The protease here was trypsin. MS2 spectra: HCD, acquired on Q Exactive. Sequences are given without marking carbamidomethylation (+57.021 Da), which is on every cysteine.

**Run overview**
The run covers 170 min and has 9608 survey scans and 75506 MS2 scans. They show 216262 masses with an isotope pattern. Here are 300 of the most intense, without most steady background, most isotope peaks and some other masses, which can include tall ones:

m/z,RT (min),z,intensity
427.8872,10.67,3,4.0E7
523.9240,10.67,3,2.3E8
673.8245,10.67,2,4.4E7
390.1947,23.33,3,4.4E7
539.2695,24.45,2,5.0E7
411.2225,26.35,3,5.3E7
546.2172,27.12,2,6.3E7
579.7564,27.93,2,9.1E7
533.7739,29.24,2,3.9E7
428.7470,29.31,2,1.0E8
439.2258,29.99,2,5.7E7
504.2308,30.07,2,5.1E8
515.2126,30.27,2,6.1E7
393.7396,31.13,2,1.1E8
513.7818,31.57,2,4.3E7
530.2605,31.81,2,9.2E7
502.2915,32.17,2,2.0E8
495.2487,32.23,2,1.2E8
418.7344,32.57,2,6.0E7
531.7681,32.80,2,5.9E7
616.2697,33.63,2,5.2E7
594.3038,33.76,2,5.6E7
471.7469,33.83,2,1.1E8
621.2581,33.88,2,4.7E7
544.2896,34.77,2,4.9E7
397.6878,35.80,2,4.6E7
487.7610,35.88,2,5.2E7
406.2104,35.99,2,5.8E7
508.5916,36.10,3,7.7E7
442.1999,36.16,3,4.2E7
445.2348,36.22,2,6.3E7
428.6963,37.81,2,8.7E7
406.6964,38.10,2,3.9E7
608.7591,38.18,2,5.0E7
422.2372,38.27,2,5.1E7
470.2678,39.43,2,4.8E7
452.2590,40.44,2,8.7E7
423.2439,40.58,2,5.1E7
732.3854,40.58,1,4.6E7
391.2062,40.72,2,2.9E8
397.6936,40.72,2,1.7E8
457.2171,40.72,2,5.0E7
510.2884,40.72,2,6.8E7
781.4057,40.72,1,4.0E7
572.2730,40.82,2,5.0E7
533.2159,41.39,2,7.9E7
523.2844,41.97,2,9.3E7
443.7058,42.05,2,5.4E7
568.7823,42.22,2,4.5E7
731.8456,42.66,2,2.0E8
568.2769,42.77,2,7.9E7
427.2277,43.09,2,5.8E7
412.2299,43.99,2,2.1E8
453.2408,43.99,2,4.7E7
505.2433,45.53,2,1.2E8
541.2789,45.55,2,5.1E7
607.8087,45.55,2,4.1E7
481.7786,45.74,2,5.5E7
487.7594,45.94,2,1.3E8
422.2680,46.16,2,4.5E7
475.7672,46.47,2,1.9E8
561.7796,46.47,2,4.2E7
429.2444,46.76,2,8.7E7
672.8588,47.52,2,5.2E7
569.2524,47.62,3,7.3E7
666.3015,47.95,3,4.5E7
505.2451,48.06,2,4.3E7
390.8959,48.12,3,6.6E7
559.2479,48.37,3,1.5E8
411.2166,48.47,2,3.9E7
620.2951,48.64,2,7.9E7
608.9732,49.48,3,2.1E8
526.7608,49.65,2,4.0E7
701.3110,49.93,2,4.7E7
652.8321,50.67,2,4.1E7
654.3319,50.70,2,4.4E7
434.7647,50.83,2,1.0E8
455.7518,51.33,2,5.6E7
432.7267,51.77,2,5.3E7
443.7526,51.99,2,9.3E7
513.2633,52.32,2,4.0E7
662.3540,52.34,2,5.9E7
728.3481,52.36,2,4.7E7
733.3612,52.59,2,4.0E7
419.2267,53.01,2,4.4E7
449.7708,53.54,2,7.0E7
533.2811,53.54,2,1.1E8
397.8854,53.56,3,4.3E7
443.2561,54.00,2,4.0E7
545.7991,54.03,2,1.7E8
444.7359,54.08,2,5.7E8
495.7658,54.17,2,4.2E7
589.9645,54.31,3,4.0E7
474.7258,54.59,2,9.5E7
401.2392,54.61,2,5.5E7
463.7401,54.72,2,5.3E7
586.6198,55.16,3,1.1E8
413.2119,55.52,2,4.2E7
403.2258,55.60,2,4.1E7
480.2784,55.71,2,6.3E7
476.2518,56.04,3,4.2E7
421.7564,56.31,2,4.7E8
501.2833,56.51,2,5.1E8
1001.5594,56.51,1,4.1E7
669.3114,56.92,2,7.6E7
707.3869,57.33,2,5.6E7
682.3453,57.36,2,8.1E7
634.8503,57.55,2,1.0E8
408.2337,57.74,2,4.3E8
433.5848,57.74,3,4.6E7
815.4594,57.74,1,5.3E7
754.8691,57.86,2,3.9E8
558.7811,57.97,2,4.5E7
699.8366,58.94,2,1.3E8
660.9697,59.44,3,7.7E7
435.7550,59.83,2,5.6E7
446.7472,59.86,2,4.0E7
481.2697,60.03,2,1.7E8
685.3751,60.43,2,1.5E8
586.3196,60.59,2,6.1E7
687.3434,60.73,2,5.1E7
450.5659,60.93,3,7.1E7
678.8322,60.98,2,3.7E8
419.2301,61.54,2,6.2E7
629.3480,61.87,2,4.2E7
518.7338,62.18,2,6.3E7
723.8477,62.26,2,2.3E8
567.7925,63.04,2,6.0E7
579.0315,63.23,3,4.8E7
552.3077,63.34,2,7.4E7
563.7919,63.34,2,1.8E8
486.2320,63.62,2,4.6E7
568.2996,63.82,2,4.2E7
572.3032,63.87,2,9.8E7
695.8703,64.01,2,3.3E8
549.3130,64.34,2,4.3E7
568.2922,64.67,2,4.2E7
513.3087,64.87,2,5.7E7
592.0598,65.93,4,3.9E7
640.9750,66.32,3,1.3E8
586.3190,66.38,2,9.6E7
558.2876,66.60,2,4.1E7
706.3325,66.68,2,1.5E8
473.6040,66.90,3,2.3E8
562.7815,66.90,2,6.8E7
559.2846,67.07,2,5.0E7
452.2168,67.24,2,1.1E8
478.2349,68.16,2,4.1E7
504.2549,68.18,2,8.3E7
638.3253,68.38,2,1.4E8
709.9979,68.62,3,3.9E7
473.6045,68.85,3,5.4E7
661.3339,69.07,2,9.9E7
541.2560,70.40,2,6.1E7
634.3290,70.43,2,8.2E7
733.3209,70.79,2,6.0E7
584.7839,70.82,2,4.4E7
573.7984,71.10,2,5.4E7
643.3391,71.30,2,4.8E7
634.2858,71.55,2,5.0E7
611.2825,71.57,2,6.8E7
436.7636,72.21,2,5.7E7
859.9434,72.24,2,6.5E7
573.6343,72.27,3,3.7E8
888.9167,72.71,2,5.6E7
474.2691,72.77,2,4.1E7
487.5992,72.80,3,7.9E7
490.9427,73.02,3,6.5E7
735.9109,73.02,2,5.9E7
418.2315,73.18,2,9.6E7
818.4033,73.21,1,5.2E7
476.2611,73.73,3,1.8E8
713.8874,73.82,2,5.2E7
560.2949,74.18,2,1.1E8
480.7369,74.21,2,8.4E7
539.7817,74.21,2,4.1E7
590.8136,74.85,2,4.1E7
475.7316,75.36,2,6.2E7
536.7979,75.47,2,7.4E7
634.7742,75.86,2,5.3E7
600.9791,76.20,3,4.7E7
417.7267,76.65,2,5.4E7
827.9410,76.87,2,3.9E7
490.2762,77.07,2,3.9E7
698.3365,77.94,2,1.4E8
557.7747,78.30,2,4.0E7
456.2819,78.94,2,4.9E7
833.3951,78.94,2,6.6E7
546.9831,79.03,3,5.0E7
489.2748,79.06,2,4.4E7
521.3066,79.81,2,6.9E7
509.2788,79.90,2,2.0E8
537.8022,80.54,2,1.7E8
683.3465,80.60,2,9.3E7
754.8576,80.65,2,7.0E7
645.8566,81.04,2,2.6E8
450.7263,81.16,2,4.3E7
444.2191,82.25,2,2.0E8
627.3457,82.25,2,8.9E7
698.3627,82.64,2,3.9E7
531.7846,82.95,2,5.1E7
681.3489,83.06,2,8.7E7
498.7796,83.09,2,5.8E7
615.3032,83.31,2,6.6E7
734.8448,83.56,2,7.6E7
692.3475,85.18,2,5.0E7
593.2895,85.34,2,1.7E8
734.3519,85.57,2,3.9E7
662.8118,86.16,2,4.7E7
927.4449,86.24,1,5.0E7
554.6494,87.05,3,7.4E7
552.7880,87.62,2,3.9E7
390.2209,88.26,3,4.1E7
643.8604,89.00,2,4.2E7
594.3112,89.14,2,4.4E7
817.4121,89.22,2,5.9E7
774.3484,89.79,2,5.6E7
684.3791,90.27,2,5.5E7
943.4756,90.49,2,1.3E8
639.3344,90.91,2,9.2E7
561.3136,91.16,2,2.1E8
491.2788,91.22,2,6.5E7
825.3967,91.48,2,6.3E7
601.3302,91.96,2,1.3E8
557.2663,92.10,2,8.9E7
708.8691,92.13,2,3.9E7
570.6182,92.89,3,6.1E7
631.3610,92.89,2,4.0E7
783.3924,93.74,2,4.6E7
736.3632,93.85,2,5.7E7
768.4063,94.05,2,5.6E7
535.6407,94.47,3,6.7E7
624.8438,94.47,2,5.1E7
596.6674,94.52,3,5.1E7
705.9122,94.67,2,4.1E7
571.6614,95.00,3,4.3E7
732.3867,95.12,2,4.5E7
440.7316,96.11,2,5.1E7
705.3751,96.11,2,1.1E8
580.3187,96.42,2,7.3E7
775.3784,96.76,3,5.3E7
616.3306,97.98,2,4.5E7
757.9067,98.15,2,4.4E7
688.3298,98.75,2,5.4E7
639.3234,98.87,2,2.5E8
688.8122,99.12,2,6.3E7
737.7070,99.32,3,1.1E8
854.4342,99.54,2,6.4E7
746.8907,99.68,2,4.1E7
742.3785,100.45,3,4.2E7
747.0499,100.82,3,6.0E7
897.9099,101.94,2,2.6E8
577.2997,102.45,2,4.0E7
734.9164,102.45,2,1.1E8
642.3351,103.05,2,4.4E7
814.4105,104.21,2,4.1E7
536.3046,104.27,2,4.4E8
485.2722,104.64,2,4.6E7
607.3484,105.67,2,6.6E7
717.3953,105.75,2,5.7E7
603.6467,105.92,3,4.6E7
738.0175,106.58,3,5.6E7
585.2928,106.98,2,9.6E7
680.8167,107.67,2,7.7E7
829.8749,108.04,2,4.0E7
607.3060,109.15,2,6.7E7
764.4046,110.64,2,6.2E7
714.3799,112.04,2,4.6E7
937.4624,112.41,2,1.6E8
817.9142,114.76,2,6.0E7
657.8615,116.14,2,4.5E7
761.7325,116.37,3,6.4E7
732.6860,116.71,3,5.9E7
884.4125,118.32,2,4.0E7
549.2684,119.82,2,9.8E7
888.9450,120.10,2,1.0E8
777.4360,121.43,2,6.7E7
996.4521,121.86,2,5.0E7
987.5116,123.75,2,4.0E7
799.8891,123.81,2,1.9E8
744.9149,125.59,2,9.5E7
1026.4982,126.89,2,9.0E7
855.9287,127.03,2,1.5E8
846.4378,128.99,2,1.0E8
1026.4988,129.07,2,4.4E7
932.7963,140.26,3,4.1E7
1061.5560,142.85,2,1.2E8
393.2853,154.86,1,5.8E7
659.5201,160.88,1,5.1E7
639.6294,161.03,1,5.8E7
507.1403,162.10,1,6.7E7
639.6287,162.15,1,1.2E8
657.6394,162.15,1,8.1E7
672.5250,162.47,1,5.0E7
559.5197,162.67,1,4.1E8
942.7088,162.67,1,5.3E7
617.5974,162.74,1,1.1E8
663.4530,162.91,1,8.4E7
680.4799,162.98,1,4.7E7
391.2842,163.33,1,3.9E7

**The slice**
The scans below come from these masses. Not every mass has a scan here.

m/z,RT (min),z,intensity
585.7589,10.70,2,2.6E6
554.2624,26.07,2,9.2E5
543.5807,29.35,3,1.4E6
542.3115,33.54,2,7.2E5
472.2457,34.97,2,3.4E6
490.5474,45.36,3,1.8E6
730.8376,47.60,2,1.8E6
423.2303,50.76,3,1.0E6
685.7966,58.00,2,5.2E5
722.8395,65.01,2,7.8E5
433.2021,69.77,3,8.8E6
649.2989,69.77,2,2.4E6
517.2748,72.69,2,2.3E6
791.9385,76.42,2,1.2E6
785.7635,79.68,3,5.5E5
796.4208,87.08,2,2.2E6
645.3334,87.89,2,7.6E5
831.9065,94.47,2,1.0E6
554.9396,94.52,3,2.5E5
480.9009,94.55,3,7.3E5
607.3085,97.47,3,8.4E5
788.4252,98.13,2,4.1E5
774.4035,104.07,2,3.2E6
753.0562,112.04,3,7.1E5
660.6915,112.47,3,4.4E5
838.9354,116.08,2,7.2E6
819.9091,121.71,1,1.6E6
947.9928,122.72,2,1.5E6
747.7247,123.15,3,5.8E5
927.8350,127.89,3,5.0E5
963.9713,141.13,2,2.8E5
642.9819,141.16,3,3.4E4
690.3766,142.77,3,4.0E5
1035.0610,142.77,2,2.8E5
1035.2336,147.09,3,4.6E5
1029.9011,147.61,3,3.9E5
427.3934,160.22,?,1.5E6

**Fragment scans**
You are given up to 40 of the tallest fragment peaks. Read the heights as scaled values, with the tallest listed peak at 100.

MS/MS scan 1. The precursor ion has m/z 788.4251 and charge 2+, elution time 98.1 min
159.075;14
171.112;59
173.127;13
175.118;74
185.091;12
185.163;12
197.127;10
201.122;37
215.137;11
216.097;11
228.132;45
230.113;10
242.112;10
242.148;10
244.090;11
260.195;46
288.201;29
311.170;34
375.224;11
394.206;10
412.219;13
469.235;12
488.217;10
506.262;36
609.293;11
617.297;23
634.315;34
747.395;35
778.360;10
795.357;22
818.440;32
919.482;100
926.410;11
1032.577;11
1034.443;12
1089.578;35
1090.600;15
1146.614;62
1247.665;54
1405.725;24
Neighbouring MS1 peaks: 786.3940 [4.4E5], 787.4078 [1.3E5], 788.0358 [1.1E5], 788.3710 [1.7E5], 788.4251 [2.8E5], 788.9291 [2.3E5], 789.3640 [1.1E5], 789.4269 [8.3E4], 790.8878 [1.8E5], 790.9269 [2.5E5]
Ions assigned:
  159.075 internal GT
  171.112 b2
  197.127 internal IT-H2O
  215.137 internal IT
  216.097 internal TGG
  228.132 b3
  230.113 internal AGT
  242.148 internal LQ
  260.195 y2
  311.170 b4-H2O
  375.224 y3
  412.219 b5-H2O
  469.235 b6-H2O
  488.217 internal LQMD
  506.262 y4
  617.297 y5-NH3
  634.315 y5
  747.395 y6
  818.440 y7
  919.482 y8
  1032.577 y9
  1089.578 y10
  1146.614 y11
  1247.665 y12
  1405.725 y14
Shortlist:
#1 VAGTTGGITALQMDIK, 0.99

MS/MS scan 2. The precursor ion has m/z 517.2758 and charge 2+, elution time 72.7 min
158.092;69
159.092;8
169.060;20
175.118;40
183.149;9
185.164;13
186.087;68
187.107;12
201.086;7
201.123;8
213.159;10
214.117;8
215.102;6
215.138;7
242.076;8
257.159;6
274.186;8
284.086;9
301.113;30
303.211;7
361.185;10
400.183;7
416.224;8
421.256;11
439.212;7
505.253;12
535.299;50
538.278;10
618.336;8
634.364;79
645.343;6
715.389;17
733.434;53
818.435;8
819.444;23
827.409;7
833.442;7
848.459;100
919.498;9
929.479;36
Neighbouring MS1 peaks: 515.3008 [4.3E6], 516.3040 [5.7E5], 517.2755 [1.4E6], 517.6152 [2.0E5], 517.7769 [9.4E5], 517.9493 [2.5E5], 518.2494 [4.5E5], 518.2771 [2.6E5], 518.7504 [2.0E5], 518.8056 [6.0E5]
Ions assigned:
  158.092 a2
  169.060 b2-NH3
  175.118 y1
  186.087 b2
  187.107 internal DV-CO
  214.117 internal VN
  215.102 internal DV
  257.159 y2-NH3
  274.186 y2
  284.086 b3-NH3
  301.113 b3
  361.185 internal VNF
  400.183 b4
  416.224 y7-NH3²⁺
  421.256 y3
  535.299 y4
  634.364 y5
  733.434 y6
  848.459 y7
  919.498 y8
Shortlist:
#1 NADVVNFVR, 0.99

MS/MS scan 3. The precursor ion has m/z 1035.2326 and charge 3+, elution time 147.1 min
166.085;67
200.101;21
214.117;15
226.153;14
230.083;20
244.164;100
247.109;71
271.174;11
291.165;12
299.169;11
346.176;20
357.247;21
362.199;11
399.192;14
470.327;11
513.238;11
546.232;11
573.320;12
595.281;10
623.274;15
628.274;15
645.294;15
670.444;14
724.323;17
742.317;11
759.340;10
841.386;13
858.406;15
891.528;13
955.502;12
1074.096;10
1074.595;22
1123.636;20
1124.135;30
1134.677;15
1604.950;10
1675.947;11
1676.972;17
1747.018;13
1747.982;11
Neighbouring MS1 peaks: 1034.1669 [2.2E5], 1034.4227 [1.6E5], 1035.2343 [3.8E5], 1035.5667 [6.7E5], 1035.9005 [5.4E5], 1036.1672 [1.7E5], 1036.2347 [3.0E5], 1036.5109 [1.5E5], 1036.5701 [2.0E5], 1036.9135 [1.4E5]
Ions assigned:
  214.117 internal VN
  226.153 y2-H2O
  244.164 y2
  247.109 b2
  346.176 b3
  357.247 y3
  399.192 internal VNNA
  470.327 y4
  628.274 b6-NH3
  645.294 b6
  670.444 y6
  742.317 b7-NH3
  759.340 b7
  841.386 b8-NH3
  858.406 b8
  1074.096 y21²⁺
  1074.595 y21²⁺+i
  1123.636 y22²⁺
  1124.135 y22²⁺+i
  1134.677 y10
  1675.947 y16
Shortlist:
#1 VM(ox)VNNANVVATDIAASNGVIHVIDTVLLPK, 0.90

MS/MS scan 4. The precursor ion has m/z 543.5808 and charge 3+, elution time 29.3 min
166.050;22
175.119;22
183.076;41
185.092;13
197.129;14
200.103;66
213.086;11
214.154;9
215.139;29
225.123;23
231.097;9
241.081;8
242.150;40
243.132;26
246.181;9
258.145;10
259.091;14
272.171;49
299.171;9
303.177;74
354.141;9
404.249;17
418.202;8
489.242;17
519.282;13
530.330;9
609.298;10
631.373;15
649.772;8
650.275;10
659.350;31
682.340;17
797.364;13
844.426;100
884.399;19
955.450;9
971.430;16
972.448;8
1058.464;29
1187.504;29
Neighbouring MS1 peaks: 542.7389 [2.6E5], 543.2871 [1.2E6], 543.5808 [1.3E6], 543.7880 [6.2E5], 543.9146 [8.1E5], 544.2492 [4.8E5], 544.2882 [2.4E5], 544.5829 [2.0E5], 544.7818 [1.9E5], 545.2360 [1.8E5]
Ions assigned:
  183.076 b2-NH3
  200.103 b2
  258.145 y2-H2O
  404.249 y3
  519.282 y4
  649.772 y11-H2O²⁺
  650.275 y11-H2O²⁺+i
  682.340 y5
  797.364 y6
  884.399 y7
  971.430 y8
  1058.464 y9
  1187.504 y10
Shortlist:
#1 AQIEESSSDYDKEK, 0.99

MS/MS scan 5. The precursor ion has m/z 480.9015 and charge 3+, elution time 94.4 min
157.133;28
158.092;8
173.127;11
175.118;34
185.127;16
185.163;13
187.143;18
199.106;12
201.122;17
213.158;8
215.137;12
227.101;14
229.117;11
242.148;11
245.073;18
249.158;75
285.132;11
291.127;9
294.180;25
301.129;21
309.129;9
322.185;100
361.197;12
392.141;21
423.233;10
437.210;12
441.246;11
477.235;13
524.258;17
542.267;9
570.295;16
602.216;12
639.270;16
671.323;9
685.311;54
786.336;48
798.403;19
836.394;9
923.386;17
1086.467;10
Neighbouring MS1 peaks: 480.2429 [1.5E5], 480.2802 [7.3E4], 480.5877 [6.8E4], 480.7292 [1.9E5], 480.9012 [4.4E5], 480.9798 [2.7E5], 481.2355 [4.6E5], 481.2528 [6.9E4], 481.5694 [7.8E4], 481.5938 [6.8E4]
Ions assigned:
  157.133 a2
  158.092 y1-NH3
  175.118 y1
  185.127 b2
  242.148 b3
  322.185 y2
  437.210 y3
  639.270 y5
  786.336 y6
  923.386 y7
Shortlist:
#1 IAGIYHFSDDFR, 0.99

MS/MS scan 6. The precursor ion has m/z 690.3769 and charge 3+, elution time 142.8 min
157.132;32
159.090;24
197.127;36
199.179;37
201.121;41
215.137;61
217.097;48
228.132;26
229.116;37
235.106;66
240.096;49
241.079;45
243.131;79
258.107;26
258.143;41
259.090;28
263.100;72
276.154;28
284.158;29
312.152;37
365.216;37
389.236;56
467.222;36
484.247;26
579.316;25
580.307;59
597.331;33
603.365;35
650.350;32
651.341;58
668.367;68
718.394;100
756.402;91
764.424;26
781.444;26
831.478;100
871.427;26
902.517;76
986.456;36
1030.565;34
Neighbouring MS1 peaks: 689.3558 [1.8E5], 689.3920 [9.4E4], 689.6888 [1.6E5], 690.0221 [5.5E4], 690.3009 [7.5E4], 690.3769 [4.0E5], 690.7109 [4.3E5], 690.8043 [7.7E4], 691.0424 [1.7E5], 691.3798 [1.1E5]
Ions assigned:
  197.127 internal TI-H2O
  201.121 internal ID-CO
  215.137 internal TI
  228.132 internal NL
  229.116 internal ID
  240.096 internal EQ-H2O
  241.079 internal EE-H2O
  243.131 internal LE
  258.107 internal EQ
  258.143 y2-H2O
  259.090 internal EE
  276.154 y2
  389.236 y3
  467.222 b4-NH3
  484.247 b4
  579.316 b5-H2O
  580.307 y10²⁺
  597.331 b5
  603.365 y5
  650.350 b6-H2O
  651.341 b6-NH3
  668.367 b6
  718.394 y6
  764.424 b7-NH3
  781.444 b7
  831.478 y7
  902.517 y8
  1030.565 y9
Shortlist:
#1 QIQNLALEEQAIDTILEK, 0.99

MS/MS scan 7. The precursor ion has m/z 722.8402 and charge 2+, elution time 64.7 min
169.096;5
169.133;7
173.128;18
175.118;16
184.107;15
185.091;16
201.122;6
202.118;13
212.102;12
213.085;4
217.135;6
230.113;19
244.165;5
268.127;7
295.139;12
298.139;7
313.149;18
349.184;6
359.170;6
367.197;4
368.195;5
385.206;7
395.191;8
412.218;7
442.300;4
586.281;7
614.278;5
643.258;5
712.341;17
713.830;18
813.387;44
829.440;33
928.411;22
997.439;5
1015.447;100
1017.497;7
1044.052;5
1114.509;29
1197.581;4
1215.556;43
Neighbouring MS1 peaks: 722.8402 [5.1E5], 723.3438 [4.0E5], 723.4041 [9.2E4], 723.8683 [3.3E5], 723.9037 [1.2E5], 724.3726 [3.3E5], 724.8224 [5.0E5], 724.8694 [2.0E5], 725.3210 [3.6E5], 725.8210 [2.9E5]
Ions assigned:
  173.128 internal TV-CO
  175.118 y1
  201.122 internal TV
  202.118 a2
  212.102 b2-H2O
  213.085 b2-NH3
  230.113 b2
  313.149 b3-H2O
  412.218 b4-H2O
  614.278 b6-H2O
  712.341 y6
  713.830 precursor-H2O²⁺
  813.387 y7
  928.411 y8
  997.439 y9-H2O
  1015.447 y9
  1114.509 y10
  1215.556 y11
Shortlist:
#1 QTTVSDTGTFTMR, 0.99

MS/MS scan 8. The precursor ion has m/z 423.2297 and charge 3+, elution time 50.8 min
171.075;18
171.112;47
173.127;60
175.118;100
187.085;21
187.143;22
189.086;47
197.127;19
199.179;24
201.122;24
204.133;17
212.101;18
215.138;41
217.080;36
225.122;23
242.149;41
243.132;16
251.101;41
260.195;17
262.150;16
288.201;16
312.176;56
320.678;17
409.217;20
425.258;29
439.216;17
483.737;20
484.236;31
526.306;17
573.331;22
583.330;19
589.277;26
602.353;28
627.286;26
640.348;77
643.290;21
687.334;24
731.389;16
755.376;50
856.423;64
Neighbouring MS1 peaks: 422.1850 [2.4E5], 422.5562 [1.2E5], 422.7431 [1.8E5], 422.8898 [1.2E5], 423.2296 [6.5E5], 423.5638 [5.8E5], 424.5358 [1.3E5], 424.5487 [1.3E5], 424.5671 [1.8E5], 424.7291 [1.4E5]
Ions assigned:
  171.112 b2
  175.118 y1
  187.143 internal TI-CO
  189.086 internal TD-CO
  197.127 internal TI-H2O
  215.138 internal TI
  217.080 internal TD
  242.149 internal LQ
  312.176 y2
  320.678 y6²⁺
  409.217 internal GTIH
  425.258 y3
  483.737 y9-H2O²⁺
  484.236 y9-NH3²⁺
  526.306 y4
  583.330 y5
  640.348 y6
  755.376 y7
  856.423 y8
Shortlist:
#1 GILQTDGGTIHR, 0.99

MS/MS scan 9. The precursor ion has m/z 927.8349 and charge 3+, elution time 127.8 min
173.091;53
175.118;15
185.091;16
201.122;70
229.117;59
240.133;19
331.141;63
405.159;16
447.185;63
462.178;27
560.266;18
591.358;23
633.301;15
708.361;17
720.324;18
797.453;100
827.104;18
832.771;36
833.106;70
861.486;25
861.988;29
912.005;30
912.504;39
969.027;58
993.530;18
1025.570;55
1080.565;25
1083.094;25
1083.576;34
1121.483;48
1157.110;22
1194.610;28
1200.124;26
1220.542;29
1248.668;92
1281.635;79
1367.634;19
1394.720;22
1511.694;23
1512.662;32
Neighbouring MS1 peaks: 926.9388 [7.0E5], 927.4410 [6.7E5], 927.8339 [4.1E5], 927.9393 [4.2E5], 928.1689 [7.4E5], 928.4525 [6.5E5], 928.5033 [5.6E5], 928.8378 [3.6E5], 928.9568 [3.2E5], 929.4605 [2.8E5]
Ions assigned:
  173.091 b2
  175.118 y1
  447.185 internal PSFD
  560.266 internal PSFDI
  591.358 y11²⁺
  797.453 y15²⁺
  832.771 y23³⁺
  833.106 y23³⁺+i
  861.486 y16²⁺
  861.988 y16²⁺+i
  912.005 y17²⁺
  912.504 y17²⁺+i
  969.027 y18²⁺
  1025.570 y19²⁺
  1083.094 y20²⁺
  1200.124 y22²⁺
  1248.668 y23²⁺
Shortlist:
#1 TAIPSFDINTQPISDAATIVRPANLR, 0.90
Likely co-fragmented peptide: AVCMISNSTAIAEVFSR, charge 2, m/z 928.46; its peaks: b3 331.141, b4 462.178, y6 708.361, y9 993.530, y10 1080.565, y11 1194.610, y12 1281.635, y13 1394.720

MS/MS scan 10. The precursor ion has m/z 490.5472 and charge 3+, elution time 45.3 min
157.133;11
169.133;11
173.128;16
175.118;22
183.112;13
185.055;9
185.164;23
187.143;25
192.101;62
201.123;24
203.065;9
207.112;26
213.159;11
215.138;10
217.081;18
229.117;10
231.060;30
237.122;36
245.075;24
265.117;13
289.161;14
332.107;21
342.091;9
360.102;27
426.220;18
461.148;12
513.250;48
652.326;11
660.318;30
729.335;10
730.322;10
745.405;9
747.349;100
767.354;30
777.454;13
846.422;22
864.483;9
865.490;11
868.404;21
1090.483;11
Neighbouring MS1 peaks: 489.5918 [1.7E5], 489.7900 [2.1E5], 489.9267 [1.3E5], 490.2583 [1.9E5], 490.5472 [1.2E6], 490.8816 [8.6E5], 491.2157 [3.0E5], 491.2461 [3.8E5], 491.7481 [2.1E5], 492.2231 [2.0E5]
Ions assigned:
  175.118 y1
  237.122 a2
  265.117 b2
  289.161 y2
  332.107 internal TDD
  342.091 internal DDE-H2O
  360.102 internal DDE
  426.220 y3
  461.148 internal TDDE
  513.250 y4
  660.318 y5
  729.335 y6-H2O
  730.322 y6-NH3
  747.349 y6
  846.422 y7
  1090.483 y9
Shortlist:
#1 YTDDEVSFSHNR, 0.99

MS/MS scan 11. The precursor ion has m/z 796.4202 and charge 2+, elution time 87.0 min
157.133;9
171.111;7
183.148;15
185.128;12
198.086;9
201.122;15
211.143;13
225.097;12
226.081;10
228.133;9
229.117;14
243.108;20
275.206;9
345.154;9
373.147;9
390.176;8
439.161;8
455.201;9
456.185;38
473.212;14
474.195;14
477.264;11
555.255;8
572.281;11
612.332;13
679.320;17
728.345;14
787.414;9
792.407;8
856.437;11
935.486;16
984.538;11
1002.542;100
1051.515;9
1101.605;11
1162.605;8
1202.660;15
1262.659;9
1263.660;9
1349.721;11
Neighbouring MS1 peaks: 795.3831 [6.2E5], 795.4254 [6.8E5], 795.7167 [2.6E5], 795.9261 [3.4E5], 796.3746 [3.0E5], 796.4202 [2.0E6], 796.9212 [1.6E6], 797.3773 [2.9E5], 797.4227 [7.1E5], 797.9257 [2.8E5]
Relative to scan 1, this peptide measures about 15.99 Da heavier. The peaks in common include that scan's b2 and b3. Shifted by that mass: scan 1's y8 to 935.486, y11 to 1162.605, y12 to 1263.660.
Ions assigned:
  171.111 b2
  228.133 b3
  787.414 precursor-H2O²⁺
  935.486 y8
  1162.605 y11
  1263.660 y12
Shortlist:
#1 VAGTTGGITALQM(ox)DIK, 0.90

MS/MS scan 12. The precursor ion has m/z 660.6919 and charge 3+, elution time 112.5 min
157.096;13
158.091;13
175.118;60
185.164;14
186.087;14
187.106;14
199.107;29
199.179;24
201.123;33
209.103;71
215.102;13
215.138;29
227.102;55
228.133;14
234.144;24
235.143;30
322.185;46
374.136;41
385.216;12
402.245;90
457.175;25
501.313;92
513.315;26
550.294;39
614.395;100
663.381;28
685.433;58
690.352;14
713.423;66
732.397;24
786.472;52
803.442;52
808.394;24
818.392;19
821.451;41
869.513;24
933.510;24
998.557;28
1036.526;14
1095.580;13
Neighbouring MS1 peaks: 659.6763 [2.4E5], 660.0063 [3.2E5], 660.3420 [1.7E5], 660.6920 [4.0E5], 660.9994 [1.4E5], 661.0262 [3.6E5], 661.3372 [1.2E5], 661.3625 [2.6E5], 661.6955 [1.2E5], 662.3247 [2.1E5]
Ions assigned:
  157.096 internal VG
  158.091 y1-NH3
  175.118 y1
  199.107 internal PE-CO
  201.123 internal LS
  209.103 b2
  227.102 internal PE
  228.133 internal GGL
  322.185 b3
  374.136 internal PEM(ox)
  385.216 y4-NH3
  402.245 y4
  501.313 y5
  550.294 b5
  614.395 y6
  663.381 b6
  685.433 y7
  732.397 b7-H2O
  786.472 y8
  803.442 b8-H2O
  821.451 b8
  869.513 y9-CH4SO
  933.510 y9
  998.557 y10-CH4SO
Shortlist:
#1 AHLLDLSAPEM(ox)TALVGGLR, 0.99

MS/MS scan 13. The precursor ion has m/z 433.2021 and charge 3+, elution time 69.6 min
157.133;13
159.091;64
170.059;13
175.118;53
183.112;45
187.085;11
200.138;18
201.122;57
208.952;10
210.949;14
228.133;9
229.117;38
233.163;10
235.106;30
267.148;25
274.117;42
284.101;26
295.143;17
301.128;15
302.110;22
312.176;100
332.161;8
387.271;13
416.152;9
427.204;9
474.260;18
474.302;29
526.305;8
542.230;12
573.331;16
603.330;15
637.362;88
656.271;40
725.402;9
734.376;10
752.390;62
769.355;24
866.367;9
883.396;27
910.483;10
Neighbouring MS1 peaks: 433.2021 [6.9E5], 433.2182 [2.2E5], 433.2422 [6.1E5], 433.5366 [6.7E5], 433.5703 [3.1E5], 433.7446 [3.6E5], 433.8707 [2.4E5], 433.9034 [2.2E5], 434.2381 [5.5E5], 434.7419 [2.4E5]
Ions assigned:
  159.091 W immonium
  175.118 y1
  200.138 internal NI-CO
  201.122 a2
  228.133 internal NI
  229.117 b2
  274.117 internal DW-CO
  301.128 internal WN
  302.110 internal DW
  312.176 y2
  416.152 internal DWN
  427.204 y3
  542.230 y4
  656.271 y5
  769.355 y6
  866.367 y7-NH3
  883.396 y7
Shortlist:
#1 LDWNINDDHR, 0.99

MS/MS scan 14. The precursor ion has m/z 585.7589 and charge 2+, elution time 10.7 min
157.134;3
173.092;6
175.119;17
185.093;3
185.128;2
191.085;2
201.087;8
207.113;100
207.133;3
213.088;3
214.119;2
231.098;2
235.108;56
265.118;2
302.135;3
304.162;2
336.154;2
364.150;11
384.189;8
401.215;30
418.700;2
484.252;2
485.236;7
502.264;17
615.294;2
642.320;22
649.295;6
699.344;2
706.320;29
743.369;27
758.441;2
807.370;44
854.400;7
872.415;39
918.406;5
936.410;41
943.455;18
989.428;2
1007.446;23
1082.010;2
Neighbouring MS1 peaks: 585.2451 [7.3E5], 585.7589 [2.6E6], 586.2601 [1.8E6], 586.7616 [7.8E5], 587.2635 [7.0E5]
Ions assigned:
  173.092 internal AE-CO
  175.119 y1
  201.087 internal AE
  207.113 a2
  213.088 internal ET-H2O
  231.098 internal ET
  235.108 b2
  302.135 internal AET
  304.162 y2
  336.154 a3
  364.150 b3
  384.189 y3-NH3
  401.215 y3
  484.252 y4-H2O
  485.236 y4-NH3
  502.264 y4
  642.320 y6-CH4SO
  649.295 y5
  706.320 y6
  743.369 y7-CH4SO
  807.370 y7
  872.415 y8-CH4SO
  918.406 y8-H2O
  936.410 y8
  943.455 y9-CH4SO
  989.428 y9-H2O
  1007.446 y9
Shortlist:
#1 YAETGM(ox)TPER, 0.99

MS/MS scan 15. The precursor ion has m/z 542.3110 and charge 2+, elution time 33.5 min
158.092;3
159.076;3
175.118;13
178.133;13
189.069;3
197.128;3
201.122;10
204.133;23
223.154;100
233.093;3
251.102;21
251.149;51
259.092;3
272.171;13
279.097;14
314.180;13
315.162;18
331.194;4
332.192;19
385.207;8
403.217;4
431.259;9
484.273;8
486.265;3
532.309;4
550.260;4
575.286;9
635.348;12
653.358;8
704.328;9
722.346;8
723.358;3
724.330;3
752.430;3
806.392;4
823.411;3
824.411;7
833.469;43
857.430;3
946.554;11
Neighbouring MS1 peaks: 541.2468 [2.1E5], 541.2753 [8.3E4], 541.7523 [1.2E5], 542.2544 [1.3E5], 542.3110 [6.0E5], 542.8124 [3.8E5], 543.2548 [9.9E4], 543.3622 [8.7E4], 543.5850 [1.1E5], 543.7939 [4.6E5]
Ions assigned:
  201.122 internal IS
  204.133 y2
  223.154 a2
  251.149 b2
  314.180 y3-H2O
  315.162 y3-NH3
  332.192 y3
  403.217 internal STLT
  431.259 y4
  532.309 y5
  635.348 b6-H2O
  653.358 b6
  752.430 b7
  833.469 y8
  946.554 y9
Shortlist:
#1 HISTLTVQGK, 0.95

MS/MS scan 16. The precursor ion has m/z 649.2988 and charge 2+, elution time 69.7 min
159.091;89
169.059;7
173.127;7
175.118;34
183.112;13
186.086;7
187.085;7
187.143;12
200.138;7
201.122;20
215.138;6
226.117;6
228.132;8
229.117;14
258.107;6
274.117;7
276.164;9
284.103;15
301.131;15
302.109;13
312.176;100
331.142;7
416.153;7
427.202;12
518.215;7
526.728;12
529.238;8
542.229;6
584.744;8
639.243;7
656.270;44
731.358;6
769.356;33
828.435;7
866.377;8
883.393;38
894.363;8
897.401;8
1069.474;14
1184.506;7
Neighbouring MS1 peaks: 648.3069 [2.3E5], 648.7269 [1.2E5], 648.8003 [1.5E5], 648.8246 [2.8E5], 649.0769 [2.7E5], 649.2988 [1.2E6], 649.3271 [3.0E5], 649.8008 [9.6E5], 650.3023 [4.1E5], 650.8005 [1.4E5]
Same neutral mass as scan 13, at another charge and at about the same time. Recurring here: that scan's b2, y1, y2, y3, y4, y5, y6 and y7.
Ions assigned:
  159.091 W immonium
  175.118 y1
  200.138 internal NI-CO
  201.122 a2
  228.132 internal NI
  229.117 b2
  274.117 internal DW-CO
  302.109 internal DW
  312.176 y2
  416.153 internal DWN
  427.202 y3
  526.728 y8-NH3²⁺
  529.238 b4
  542.229 y4
  639.243 y5-NH3
  656.270 y5
  769.356 y6
  866.377 y7-NH3
  883.393 y7
  1069.474 y8
  1184.506 y9
Shortlist:
#1 LDWNINDDHR, 0.99

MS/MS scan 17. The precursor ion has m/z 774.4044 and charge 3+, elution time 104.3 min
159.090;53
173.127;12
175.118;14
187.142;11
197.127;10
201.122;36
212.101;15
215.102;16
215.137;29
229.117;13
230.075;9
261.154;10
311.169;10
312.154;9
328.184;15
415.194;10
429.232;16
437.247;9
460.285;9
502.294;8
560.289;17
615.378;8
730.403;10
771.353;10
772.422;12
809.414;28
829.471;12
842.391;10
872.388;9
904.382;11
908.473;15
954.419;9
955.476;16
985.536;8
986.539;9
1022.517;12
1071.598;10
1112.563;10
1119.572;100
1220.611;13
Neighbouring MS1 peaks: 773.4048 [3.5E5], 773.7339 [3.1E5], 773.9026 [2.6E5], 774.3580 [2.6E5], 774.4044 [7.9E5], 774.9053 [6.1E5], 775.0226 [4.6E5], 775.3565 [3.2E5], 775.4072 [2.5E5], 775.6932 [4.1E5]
Ions assigned:
  173.127 a2
  201.122 b2
  437.247 b4
  560.289 b10-NH3²⁺
  771.353 y7
  842.391 y8
  955.476 y9
Shortlist:
#1 SIVHILDEQTAGVIAAHAESEK selected as M+3, 0.45
#2 SIVHILDEQ(deam)TAGVIAAHAESEK selected as M+2, 0.15

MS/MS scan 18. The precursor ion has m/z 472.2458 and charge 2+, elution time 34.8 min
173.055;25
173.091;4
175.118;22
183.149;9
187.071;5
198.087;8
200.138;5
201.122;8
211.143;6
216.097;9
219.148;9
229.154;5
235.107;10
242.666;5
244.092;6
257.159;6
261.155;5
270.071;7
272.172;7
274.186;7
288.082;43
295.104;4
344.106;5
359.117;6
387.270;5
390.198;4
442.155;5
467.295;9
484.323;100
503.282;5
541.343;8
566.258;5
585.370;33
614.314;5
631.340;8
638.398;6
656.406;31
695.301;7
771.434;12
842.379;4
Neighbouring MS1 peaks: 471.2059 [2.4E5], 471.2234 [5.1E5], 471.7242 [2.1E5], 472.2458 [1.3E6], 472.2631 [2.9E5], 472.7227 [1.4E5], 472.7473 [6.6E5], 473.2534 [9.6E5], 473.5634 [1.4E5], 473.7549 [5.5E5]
Ions assigned:
  173.055 b2
  173.091 internal AT
  175.118 y1
  183.149 internal PI-CO
  187.071 internal DA
  211.143 internal PI
  242.666 y4²⁺
  244.092 internal GDA
  257.159 y2-NH3
  270.071 b3-H2O
  274.186 y2
  288.082 b3
  359.117 b4
  387.270 y3
  442.155 b5-H2O
  467.295 y4-NH3
  484.323 y4
  585.370 y5
  638.398 y6-H2O
  656.406 y6
  771.434 y7
Shortlist:
#1 DGDATPIVR, 0.99

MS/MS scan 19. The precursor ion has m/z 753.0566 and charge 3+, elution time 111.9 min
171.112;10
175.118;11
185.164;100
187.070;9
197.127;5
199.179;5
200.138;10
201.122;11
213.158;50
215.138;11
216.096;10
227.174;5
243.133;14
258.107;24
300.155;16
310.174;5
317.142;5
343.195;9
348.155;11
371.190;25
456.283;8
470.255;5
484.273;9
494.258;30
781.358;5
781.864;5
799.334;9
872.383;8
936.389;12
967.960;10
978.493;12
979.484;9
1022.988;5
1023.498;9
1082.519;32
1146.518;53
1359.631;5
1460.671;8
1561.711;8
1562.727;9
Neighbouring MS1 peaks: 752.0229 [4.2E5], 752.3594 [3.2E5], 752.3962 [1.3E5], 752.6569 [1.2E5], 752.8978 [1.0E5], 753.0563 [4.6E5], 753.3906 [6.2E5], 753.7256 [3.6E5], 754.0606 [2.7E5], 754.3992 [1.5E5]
Ions assigned:
  171.112 internal VA
  185.164 a2
  187.070 internal GE
  197.127 internal VP
  199.179 internal LL-CO
  213.158 b2
  215.138 internal LT
  216.096 internal TN
  227.174 internal LL
  243.133 internal EL
  258.107 internal AGE
  300.155 internal GEL
  317.142 internal TTN
  371.190 internal AGEL
  470.255 b5
  781.358 y13²⁺
  781.864 y13²⁺+i
  799.334 y6
  872.383 y7-CH4SO
  936.389 y7
  978.493 y17-H2O²⁺
  1022.988 y18²⁺
  1023.498 y18²⁺+i
  1082.519 y9-CH4SO
  1146.518 y9
  1359.631 y11
  1460.671 y12
  1561.711 y13
  1562.727 y13+i
Shortlist:
#1 IVAGELLTTNVPIHFM(ox)NEDK, 0.90

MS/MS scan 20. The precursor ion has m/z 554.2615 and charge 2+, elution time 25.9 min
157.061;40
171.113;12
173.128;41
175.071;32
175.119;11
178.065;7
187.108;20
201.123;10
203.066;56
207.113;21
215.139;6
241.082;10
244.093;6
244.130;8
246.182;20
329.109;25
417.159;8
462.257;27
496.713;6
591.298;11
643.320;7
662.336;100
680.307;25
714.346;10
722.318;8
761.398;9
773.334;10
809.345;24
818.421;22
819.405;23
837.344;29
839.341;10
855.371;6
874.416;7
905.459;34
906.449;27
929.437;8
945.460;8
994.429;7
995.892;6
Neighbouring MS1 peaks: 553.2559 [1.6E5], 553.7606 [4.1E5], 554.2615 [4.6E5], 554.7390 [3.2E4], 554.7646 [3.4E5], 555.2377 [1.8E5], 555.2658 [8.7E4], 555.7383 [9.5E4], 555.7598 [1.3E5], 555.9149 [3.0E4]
Ions assigned:
  171.113 internal VA
  175.071 a2
  203.066 b2
  244.130 internal SGV
  246.182 y2
  329.109 b4-H2O
  417.159 internal AESE
  462.257 y4
  591.298 y5
  662.336 y6
  761.398 y7
  818.421 y8
  905.459 y9
Shortlist:
#1 SDSGVAESEVK, 0.99

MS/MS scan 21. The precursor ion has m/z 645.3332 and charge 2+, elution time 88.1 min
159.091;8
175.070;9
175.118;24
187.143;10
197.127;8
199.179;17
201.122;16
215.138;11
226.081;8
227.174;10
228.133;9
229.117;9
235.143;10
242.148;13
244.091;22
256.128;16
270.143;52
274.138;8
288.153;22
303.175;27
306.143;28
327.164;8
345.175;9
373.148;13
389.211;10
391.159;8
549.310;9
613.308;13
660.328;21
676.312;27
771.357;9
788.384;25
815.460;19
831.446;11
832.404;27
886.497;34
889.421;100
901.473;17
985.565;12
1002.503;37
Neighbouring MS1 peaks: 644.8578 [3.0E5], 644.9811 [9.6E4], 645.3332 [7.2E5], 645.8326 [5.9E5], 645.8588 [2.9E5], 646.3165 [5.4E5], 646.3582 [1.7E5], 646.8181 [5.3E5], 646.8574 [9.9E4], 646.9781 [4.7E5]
Ions assigned:
  159.091 W immonium
  175.070 b2
  175.118 y1
  199.179 internal II-CO
  201.122 internal SI
  227.174 internal II
  228.133 internal IGG
  270.143 b3-H2O
  288.153 b3
  676.312 y5
  832.404 y7
  889.421 y8
  1002.503 y9
Shortlist:
#1 SSIIGGVSWNNR, 0.99

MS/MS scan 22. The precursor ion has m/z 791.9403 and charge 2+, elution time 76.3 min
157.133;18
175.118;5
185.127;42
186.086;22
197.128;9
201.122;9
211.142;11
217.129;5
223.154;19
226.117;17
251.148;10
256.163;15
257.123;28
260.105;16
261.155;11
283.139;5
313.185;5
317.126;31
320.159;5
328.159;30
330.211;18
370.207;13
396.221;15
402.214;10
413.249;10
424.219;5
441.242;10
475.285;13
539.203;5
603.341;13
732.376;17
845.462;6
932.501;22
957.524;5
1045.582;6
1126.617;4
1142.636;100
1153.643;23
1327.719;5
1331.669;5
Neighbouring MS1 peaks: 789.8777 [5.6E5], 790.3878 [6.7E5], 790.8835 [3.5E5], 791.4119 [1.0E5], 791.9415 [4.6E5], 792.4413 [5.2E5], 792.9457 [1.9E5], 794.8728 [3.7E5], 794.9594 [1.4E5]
Ions assigned:
  157.133 a2
  185.127 b2
  186.086 internal GQ
  201.122 internal LS
  211.142 internal PL
  226.117 internal QP
  256.163 b3
  257.123 internal AGQ
  283.139 internal GQP
  313.185 b4
  328.159 internal AAGQ
  396.221 internal GQPL
  413.249 a5
  424.219 b5-NH3
  441.242 b5
  475.285 y4
  603.341 y5
  732.376 y6
  845.462 y7
  932.501 y8
  1045.582 y9
  1142.636 y10
  1327.719 y12
Shortlist:
#1 IAAGQPLSIEQSQIK, 0.99

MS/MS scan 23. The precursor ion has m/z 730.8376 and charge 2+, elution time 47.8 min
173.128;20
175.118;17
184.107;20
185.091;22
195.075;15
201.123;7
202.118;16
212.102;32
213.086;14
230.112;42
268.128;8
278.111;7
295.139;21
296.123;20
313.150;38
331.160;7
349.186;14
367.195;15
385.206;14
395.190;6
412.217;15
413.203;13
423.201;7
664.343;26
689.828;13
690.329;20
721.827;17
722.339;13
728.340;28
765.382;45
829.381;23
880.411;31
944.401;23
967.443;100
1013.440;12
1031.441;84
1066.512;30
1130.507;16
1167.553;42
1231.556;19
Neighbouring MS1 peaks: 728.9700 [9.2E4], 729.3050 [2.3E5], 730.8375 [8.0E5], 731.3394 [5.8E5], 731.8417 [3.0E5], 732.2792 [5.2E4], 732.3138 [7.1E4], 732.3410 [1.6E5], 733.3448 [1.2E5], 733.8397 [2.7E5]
Against scan 7, this peptide measures about 15.99 Da heavier. Shared peaks include scan 7's b2 and y1. Moved by the same mass: that scan's y6 to 728.340, y7 to 829.381, y8 to 944.401, y9 to 1031.441, y10 to 1130.507.
Ions assigned:
  173.128 internal TV-CO
  175.118 y1
  201.123 internal TV
  202.118 a2
  212.102 b2-H2O
  213.086 b2-NH3
  230.112 b2
  313.150 b3-H2O
  331.160 b3
  412.217 b4-H2O
  413.203 b4-NH3
  423.201 y3
  721.827 precursor-H2O²⁺
  728.340 y6
  765.382 y7-CH4SO
  829.381 y7
  880.411 y8-CH4SO
  944.401 y8
  967.443 y9-CH4SO
  1013.440 y9-H2O
  1031.441 y9
  1066.512 y10-CH4SO
  1130.507 y10
  1167.553 y11-CH4SO
  1231.556 y11
Shortlist:
#1 QTTVSDTGTFTM(ox)R, 0.99

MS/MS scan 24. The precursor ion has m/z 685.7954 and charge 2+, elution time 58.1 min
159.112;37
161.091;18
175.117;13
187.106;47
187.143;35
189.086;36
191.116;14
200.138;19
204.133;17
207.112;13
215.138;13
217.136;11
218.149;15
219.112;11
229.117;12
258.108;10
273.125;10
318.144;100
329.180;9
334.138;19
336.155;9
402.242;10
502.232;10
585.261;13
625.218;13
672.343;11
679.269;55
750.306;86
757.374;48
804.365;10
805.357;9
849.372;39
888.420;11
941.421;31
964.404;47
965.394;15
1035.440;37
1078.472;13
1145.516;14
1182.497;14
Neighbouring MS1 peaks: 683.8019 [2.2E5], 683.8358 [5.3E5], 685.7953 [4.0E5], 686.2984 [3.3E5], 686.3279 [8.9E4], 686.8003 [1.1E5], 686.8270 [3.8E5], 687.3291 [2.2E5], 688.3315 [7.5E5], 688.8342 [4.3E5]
Ions assigned:
  161.091 a2
  189.086 b2
  191.116 internal FA-CO
  200.138 y2-H2O
  218.149 y2
  219.112 internal FA
  318.144 b3-H2O
  329.180 y3-H2O
  334.138 internal FAD
  336.155 b3
  679.269 y6
  750.306 y7
  849.372 y8
  964.404 y9
  1035.440 y10
  1182.497 y11
Shortlist:
#1 TSFADVAGCDEAK, 0.99

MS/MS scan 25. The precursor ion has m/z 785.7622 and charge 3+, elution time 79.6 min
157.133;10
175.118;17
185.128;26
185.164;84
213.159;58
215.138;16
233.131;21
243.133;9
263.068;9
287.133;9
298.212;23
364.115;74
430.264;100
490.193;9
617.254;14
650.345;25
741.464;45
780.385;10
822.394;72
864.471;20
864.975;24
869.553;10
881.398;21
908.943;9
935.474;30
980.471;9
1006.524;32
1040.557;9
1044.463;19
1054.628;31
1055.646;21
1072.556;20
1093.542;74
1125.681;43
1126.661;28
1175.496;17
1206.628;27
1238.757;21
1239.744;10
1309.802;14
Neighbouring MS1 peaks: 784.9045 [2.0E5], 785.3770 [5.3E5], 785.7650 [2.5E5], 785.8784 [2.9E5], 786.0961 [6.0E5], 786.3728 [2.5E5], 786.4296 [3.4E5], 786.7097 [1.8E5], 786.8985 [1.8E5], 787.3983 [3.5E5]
Ions assigned:
  175.118 y1
  185.164 a2
  213.159 b2
  287.133 internal SAQ
  741.464 y7
  864.471 y17²⁺
  864.975 y17²⁺+i
  869.553 y8
  1054.628 y10
  1125.681 y11
  1238.757 y12
  1309.802 y13
Shortlist:
#1 VLESAQAEM(ox)AAIAGQKPVVTVAR, 0.90

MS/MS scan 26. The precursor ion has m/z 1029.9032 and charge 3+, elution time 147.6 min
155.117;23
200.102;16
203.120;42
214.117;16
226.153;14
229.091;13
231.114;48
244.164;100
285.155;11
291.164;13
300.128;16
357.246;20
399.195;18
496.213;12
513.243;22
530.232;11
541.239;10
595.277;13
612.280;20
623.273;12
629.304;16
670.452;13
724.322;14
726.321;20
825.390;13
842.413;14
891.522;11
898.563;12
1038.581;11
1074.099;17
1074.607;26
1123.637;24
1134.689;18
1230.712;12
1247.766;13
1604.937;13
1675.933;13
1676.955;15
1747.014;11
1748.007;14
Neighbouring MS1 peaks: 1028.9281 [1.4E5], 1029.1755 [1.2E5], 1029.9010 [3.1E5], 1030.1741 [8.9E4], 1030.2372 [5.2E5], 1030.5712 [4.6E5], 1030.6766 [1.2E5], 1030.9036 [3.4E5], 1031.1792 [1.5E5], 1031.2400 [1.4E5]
Against scan 3, the neutral mass is about 15.99 Da lighter. The peaks in common include scan 3's y2, y3, y6, y10, y21²⁺ and y22²⁺. Moved by the same mass: that scan's b2 to 231.114, b6 to 629.304, b8 to 842.413.
Ions assigned:
  203.120 a2
  214.117 internal VN
  226.153 y2-H2O
  229.091 internal NN
  231.114 b2
  244.164 y2
  285.155 internal ANV
  300.128 internal NNA
  357.246 y3
  399.195 internal VNNA
  541.239 b5-NH3
  612.280 b6-NH3
  629.304 b6
  670.452 y6
  726.321 b7-NH3
  825.390 b8-NH3
  842.413 b8
  898.563 y8
  1038.581 y20²⁺
  1074.099 y21²⁺
  1074.607 y21²⁺+i
  1123.637 y22²⁺
  1134.689 y10
  1247.766 y11
  1604.937 y15
  1747.014 y17
  1748.007 y17+i
Shortlist:
#1 VMVNNANVVATDIAASNGVIHVIDTVLLPK, 0.90

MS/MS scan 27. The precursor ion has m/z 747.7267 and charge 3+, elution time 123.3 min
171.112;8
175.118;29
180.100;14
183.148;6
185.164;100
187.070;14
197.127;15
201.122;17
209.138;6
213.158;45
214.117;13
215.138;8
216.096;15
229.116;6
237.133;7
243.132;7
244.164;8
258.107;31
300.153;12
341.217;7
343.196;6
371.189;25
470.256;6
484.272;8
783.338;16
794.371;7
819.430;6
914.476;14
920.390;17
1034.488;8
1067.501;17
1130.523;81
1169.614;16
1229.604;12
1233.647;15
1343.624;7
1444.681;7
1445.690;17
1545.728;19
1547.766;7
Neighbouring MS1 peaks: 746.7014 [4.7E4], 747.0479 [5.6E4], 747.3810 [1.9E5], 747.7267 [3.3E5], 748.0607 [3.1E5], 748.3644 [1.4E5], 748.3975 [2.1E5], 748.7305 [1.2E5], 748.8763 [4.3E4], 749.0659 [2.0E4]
Relative to scan 19, the neutral mass is about 15.99 Da lighter. Shared peaks include that scan's b2 and b5. Shifted by that mass: that scan's y7 to 920.390, y9 to 1130.523, y11 to 1343.624, y12 to 1444.681, y13 to 1545.728.
Ions assigned:
  171.112 internal VA
  185.164 a2
  187.070 internal GE
  197.127 internal VP
  213.158 b2
  214.117 internal NV
  215.138 internal LT
  216.096 internal TN
  243.132 internal EL
  258.107 internal AGE
  300.153 internal GEL
  341.217 b4
  371.189 internal AGEL
  470.256 b5
  920.390 y7
  1130.523 y9
  1343.624 y11
  1444.681 y12
  1545.728 y13
Shortlist:
#1 IVAGELLTTNVPIHFMNEDK, 0.99

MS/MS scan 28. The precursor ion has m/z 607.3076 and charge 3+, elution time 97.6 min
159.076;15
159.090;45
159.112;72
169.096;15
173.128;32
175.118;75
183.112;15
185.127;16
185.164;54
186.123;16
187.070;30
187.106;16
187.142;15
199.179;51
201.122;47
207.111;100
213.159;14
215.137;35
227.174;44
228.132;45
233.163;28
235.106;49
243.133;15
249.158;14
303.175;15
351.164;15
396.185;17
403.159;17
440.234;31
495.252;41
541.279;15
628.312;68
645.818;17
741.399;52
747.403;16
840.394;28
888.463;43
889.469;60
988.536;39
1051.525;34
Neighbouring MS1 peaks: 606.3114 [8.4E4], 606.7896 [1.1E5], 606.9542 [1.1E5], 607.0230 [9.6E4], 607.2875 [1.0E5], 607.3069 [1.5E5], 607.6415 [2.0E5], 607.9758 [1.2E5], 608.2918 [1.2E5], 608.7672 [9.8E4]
Ions assigned:
  159.076 a2
  175.118 y1
  187.070 b2
  303.175 y3
  396.185 b4-H2O
  440.234 y4
  495.252 b5-H2O
  541.279 y5
  628.312 y6
  645.818 y11-NH3²⁺
  741.399 y7
  888.463 y8
  1051.525 y9
Shortlist:
#1 EGLNVQQYFISTHGAR, 0.99

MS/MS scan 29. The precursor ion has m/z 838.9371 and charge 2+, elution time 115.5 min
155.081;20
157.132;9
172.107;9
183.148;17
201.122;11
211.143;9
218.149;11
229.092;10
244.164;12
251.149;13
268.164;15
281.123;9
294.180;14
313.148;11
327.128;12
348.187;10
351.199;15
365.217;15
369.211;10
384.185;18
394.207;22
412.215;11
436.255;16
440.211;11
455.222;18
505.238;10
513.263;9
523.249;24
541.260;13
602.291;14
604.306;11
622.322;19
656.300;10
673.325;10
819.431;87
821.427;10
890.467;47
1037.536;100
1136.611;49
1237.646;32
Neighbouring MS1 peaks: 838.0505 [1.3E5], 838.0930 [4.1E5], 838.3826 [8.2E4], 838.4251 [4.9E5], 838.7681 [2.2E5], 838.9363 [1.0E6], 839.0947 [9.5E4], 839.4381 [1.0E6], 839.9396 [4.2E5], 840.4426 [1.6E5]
Ions assigned:
  155.081 internal GP
  183.148 internal PL-CO
  201.122 y2-NH3
  211.143 internal PL
  218.149 y2
  268.164 internal GPL
  313.148 internal PTN
  327.128 b4
  348.187 y3-NH3
  365.217 y3
  369.211 internal GPLT
  384.185 internal APTN
  412.215 a5
  436.255 y4
  440.211 b5
  455.222 internal PTNAA
  513.263 a6
  523.249 b6-H2O
  541.260 b6
  602.291 internal PTNAAF
  604.306 y6-NH3
  622.322 b7-H2O
  819.431 y8
  890.467 y9
  1037.536 y10
  1136.611 y11
  1237.646 y12
Shortlist:
#1 GDGPLTVFAPTNAAFAK, 0.99

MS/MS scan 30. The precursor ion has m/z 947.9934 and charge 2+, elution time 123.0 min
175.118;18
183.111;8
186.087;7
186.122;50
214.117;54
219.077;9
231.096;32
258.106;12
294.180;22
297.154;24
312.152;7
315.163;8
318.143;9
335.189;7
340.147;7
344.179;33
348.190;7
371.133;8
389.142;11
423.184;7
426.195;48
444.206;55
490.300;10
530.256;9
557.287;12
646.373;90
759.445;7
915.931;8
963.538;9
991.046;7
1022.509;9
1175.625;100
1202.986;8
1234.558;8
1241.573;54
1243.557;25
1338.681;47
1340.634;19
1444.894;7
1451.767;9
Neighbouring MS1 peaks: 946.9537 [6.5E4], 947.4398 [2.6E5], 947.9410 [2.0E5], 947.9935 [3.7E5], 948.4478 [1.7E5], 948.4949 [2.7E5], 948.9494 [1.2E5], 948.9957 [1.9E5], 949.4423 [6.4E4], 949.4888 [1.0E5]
Ions assigned:
  186.122 a2
  214.117 b2
  231.096 internal TE
  297.154 b3-H2O
  315.163 b3
  335.189 y3
  344.179 internal TEI
  426.195 b4-H2O
  444.206 b4
  530.256 internal PDGFL
  557.287 b5
  646.373 y6
  759.445 y7
  963.538 y9
  1175.625 y11
  1338.681 y12
  1451.767 y13
Shortlist:
#1 NVTEIYPDGFLPTITSK, 0.99

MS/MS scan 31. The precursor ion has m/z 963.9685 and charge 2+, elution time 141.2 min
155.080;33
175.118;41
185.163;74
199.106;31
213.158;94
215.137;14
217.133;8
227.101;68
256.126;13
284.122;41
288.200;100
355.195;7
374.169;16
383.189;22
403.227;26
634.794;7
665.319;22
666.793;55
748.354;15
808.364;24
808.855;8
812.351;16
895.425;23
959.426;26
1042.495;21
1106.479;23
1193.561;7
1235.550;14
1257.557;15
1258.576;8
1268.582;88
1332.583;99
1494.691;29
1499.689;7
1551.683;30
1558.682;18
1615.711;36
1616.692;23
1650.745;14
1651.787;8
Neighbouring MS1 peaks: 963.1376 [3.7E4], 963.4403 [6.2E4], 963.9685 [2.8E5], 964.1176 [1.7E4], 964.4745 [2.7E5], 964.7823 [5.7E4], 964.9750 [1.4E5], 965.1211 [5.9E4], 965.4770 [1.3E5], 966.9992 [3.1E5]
Ions assigned:
  155.080 internal GP
  175.118 y1
  185.163 a2
  199.106 internal PE-CO
  213.158 b2
  227.101 internal PE
  284.122 internal GPE
  288.200 y2
  374.169 internal PEF
  383.189 internal VGPE
  403.227 y3
  634.794 y10-CH4SO²⁺
  665.319 y5
  666.793 y10²⁺
  748.354 y6-CH4SO
  808.364 y13²⁺
  812.351 y6
  895.425 y7-CH4SO
  959.426 y7
  1042.495 y8-CH4SO
  1106.479 y8
  1235.550 y9
  1268.582 y10-CH4SO
  1332.583 y10
  1558.682 y12
  1615.711 y13
Shortlist:
#1 VLVGPEPEFFM(ox)FDDIR, 0.99

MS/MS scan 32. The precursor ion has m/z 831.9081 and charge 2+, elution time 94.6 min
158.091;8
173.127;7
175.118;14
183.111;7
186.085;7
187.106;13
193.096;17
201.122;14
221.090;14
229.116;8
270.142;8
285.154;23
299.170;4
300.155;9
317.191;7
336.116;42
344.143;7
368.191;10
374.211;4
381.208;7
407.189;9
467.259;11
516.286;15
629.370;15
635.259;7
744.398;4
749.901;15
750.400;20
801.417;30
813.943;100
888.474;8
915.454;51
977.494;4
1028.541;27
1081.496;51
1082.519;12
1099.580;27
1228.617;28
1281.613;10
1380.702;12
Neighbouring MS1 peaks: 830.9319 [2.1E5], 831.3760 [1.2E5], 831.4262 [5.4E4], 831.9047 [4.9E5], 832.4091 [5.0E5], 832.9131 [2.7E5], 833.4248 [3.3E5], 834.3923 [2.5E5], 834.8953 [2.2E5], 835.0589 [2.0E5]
Ions assigned:
  158.091 y1-NH3
  175.118 y1
  193.096 a2
  201.122 internal VE-CO
  221.090 b2
  229.116 internal VE
  285.154 internal LNG
  299.170 internal ALN
  300.155 internal VEA
  317.191 y3
  336.116 b3
  344.143 internal DVE
  516.286 y5
  629.370 y6
  635.259 b6
  744.398 y7
  801.417 y8
  915.454 y9
  1028.541 y10
  1099.580 y11
  1228.617 y12
Shortlist:
#1 GYDVEALNGDIAQAAR, 0.99

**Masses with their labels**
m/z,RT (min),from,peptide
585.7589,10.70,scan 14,YAETGM(ox)TPER
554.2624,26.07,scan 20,SDSGVAESEVK
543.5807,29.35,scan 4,AQIEESSSDYDKEK
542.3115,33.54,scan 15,HISTLTVQGK
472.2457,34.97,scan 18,DGDATPIVR
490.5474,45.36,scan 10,YTDDEVSFSHNR
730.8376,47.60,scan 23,QTTVSDTGTFTM(ox)R
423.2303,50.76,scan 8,GILQTDGGTIHR
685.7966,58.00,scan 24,TSFADVAGCDEAK
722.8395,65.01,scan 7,QTTVSDTGTFTMR
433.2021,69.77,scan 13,LDWNINDDHR
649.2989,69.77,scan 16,LDWNINDDHR
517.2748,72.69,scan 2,NADVVNFVR
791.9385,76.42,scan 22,IAAGQPLSIEQSQIK
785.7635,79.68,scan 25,VLESAQAEM(ox)AAIAGQKPVVTVAR
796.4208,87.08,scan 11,VAGTTGGITALQM(ox)DIK
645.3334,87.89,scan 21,SSIIGGVSWNNR
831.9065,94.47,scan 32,GYDVEALNGDIAQAAR
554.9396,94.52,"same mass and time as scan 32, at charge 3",GYDVEALNGDIAQAAR
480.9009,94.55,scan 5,IAGIYHFSDDFR
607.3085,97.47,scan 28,EGLNVQQYFISTHGAR
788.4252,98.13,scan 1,VAGTTGGITALQMDIK
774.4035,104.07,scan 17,SIVHILDEQTAGVIAAHAESEK selected as M+3 (only a guess)
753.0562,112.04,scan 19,IVAGELLTTNVPIHFM(ox)NEDK
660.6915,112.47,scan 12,AHLLDLSAPEM(ox)TALVGGLR
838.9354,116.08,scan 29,GDGPLTVFAPTNAAFAK
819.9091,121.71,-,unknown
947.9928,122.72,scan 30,NVTEIYPDGFLPTITSK
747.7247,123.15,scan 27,IVAGELLTTNVPIHFMNEDK
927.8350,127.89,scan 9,TAIPSFDINTQPISDAATIVRPANLR
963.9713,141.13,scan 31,VLVGPEPEFFM(ox)FDDIR
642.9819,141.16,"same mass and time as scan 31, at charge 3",VLVGPEPEFFM(ox)FDDIR
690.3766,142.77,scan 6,QIQNLALEEQAIDTILEK
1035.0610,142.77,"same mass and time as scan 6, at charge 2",QIQNLALEEQAIDTILEK
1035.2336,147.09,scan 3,VM(ox)VNNANVVATDIAASNGVIHVIDTVLLPK
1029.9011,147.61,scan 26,VMVNNANVVATDIAASNGVIHVIDTVLLPK
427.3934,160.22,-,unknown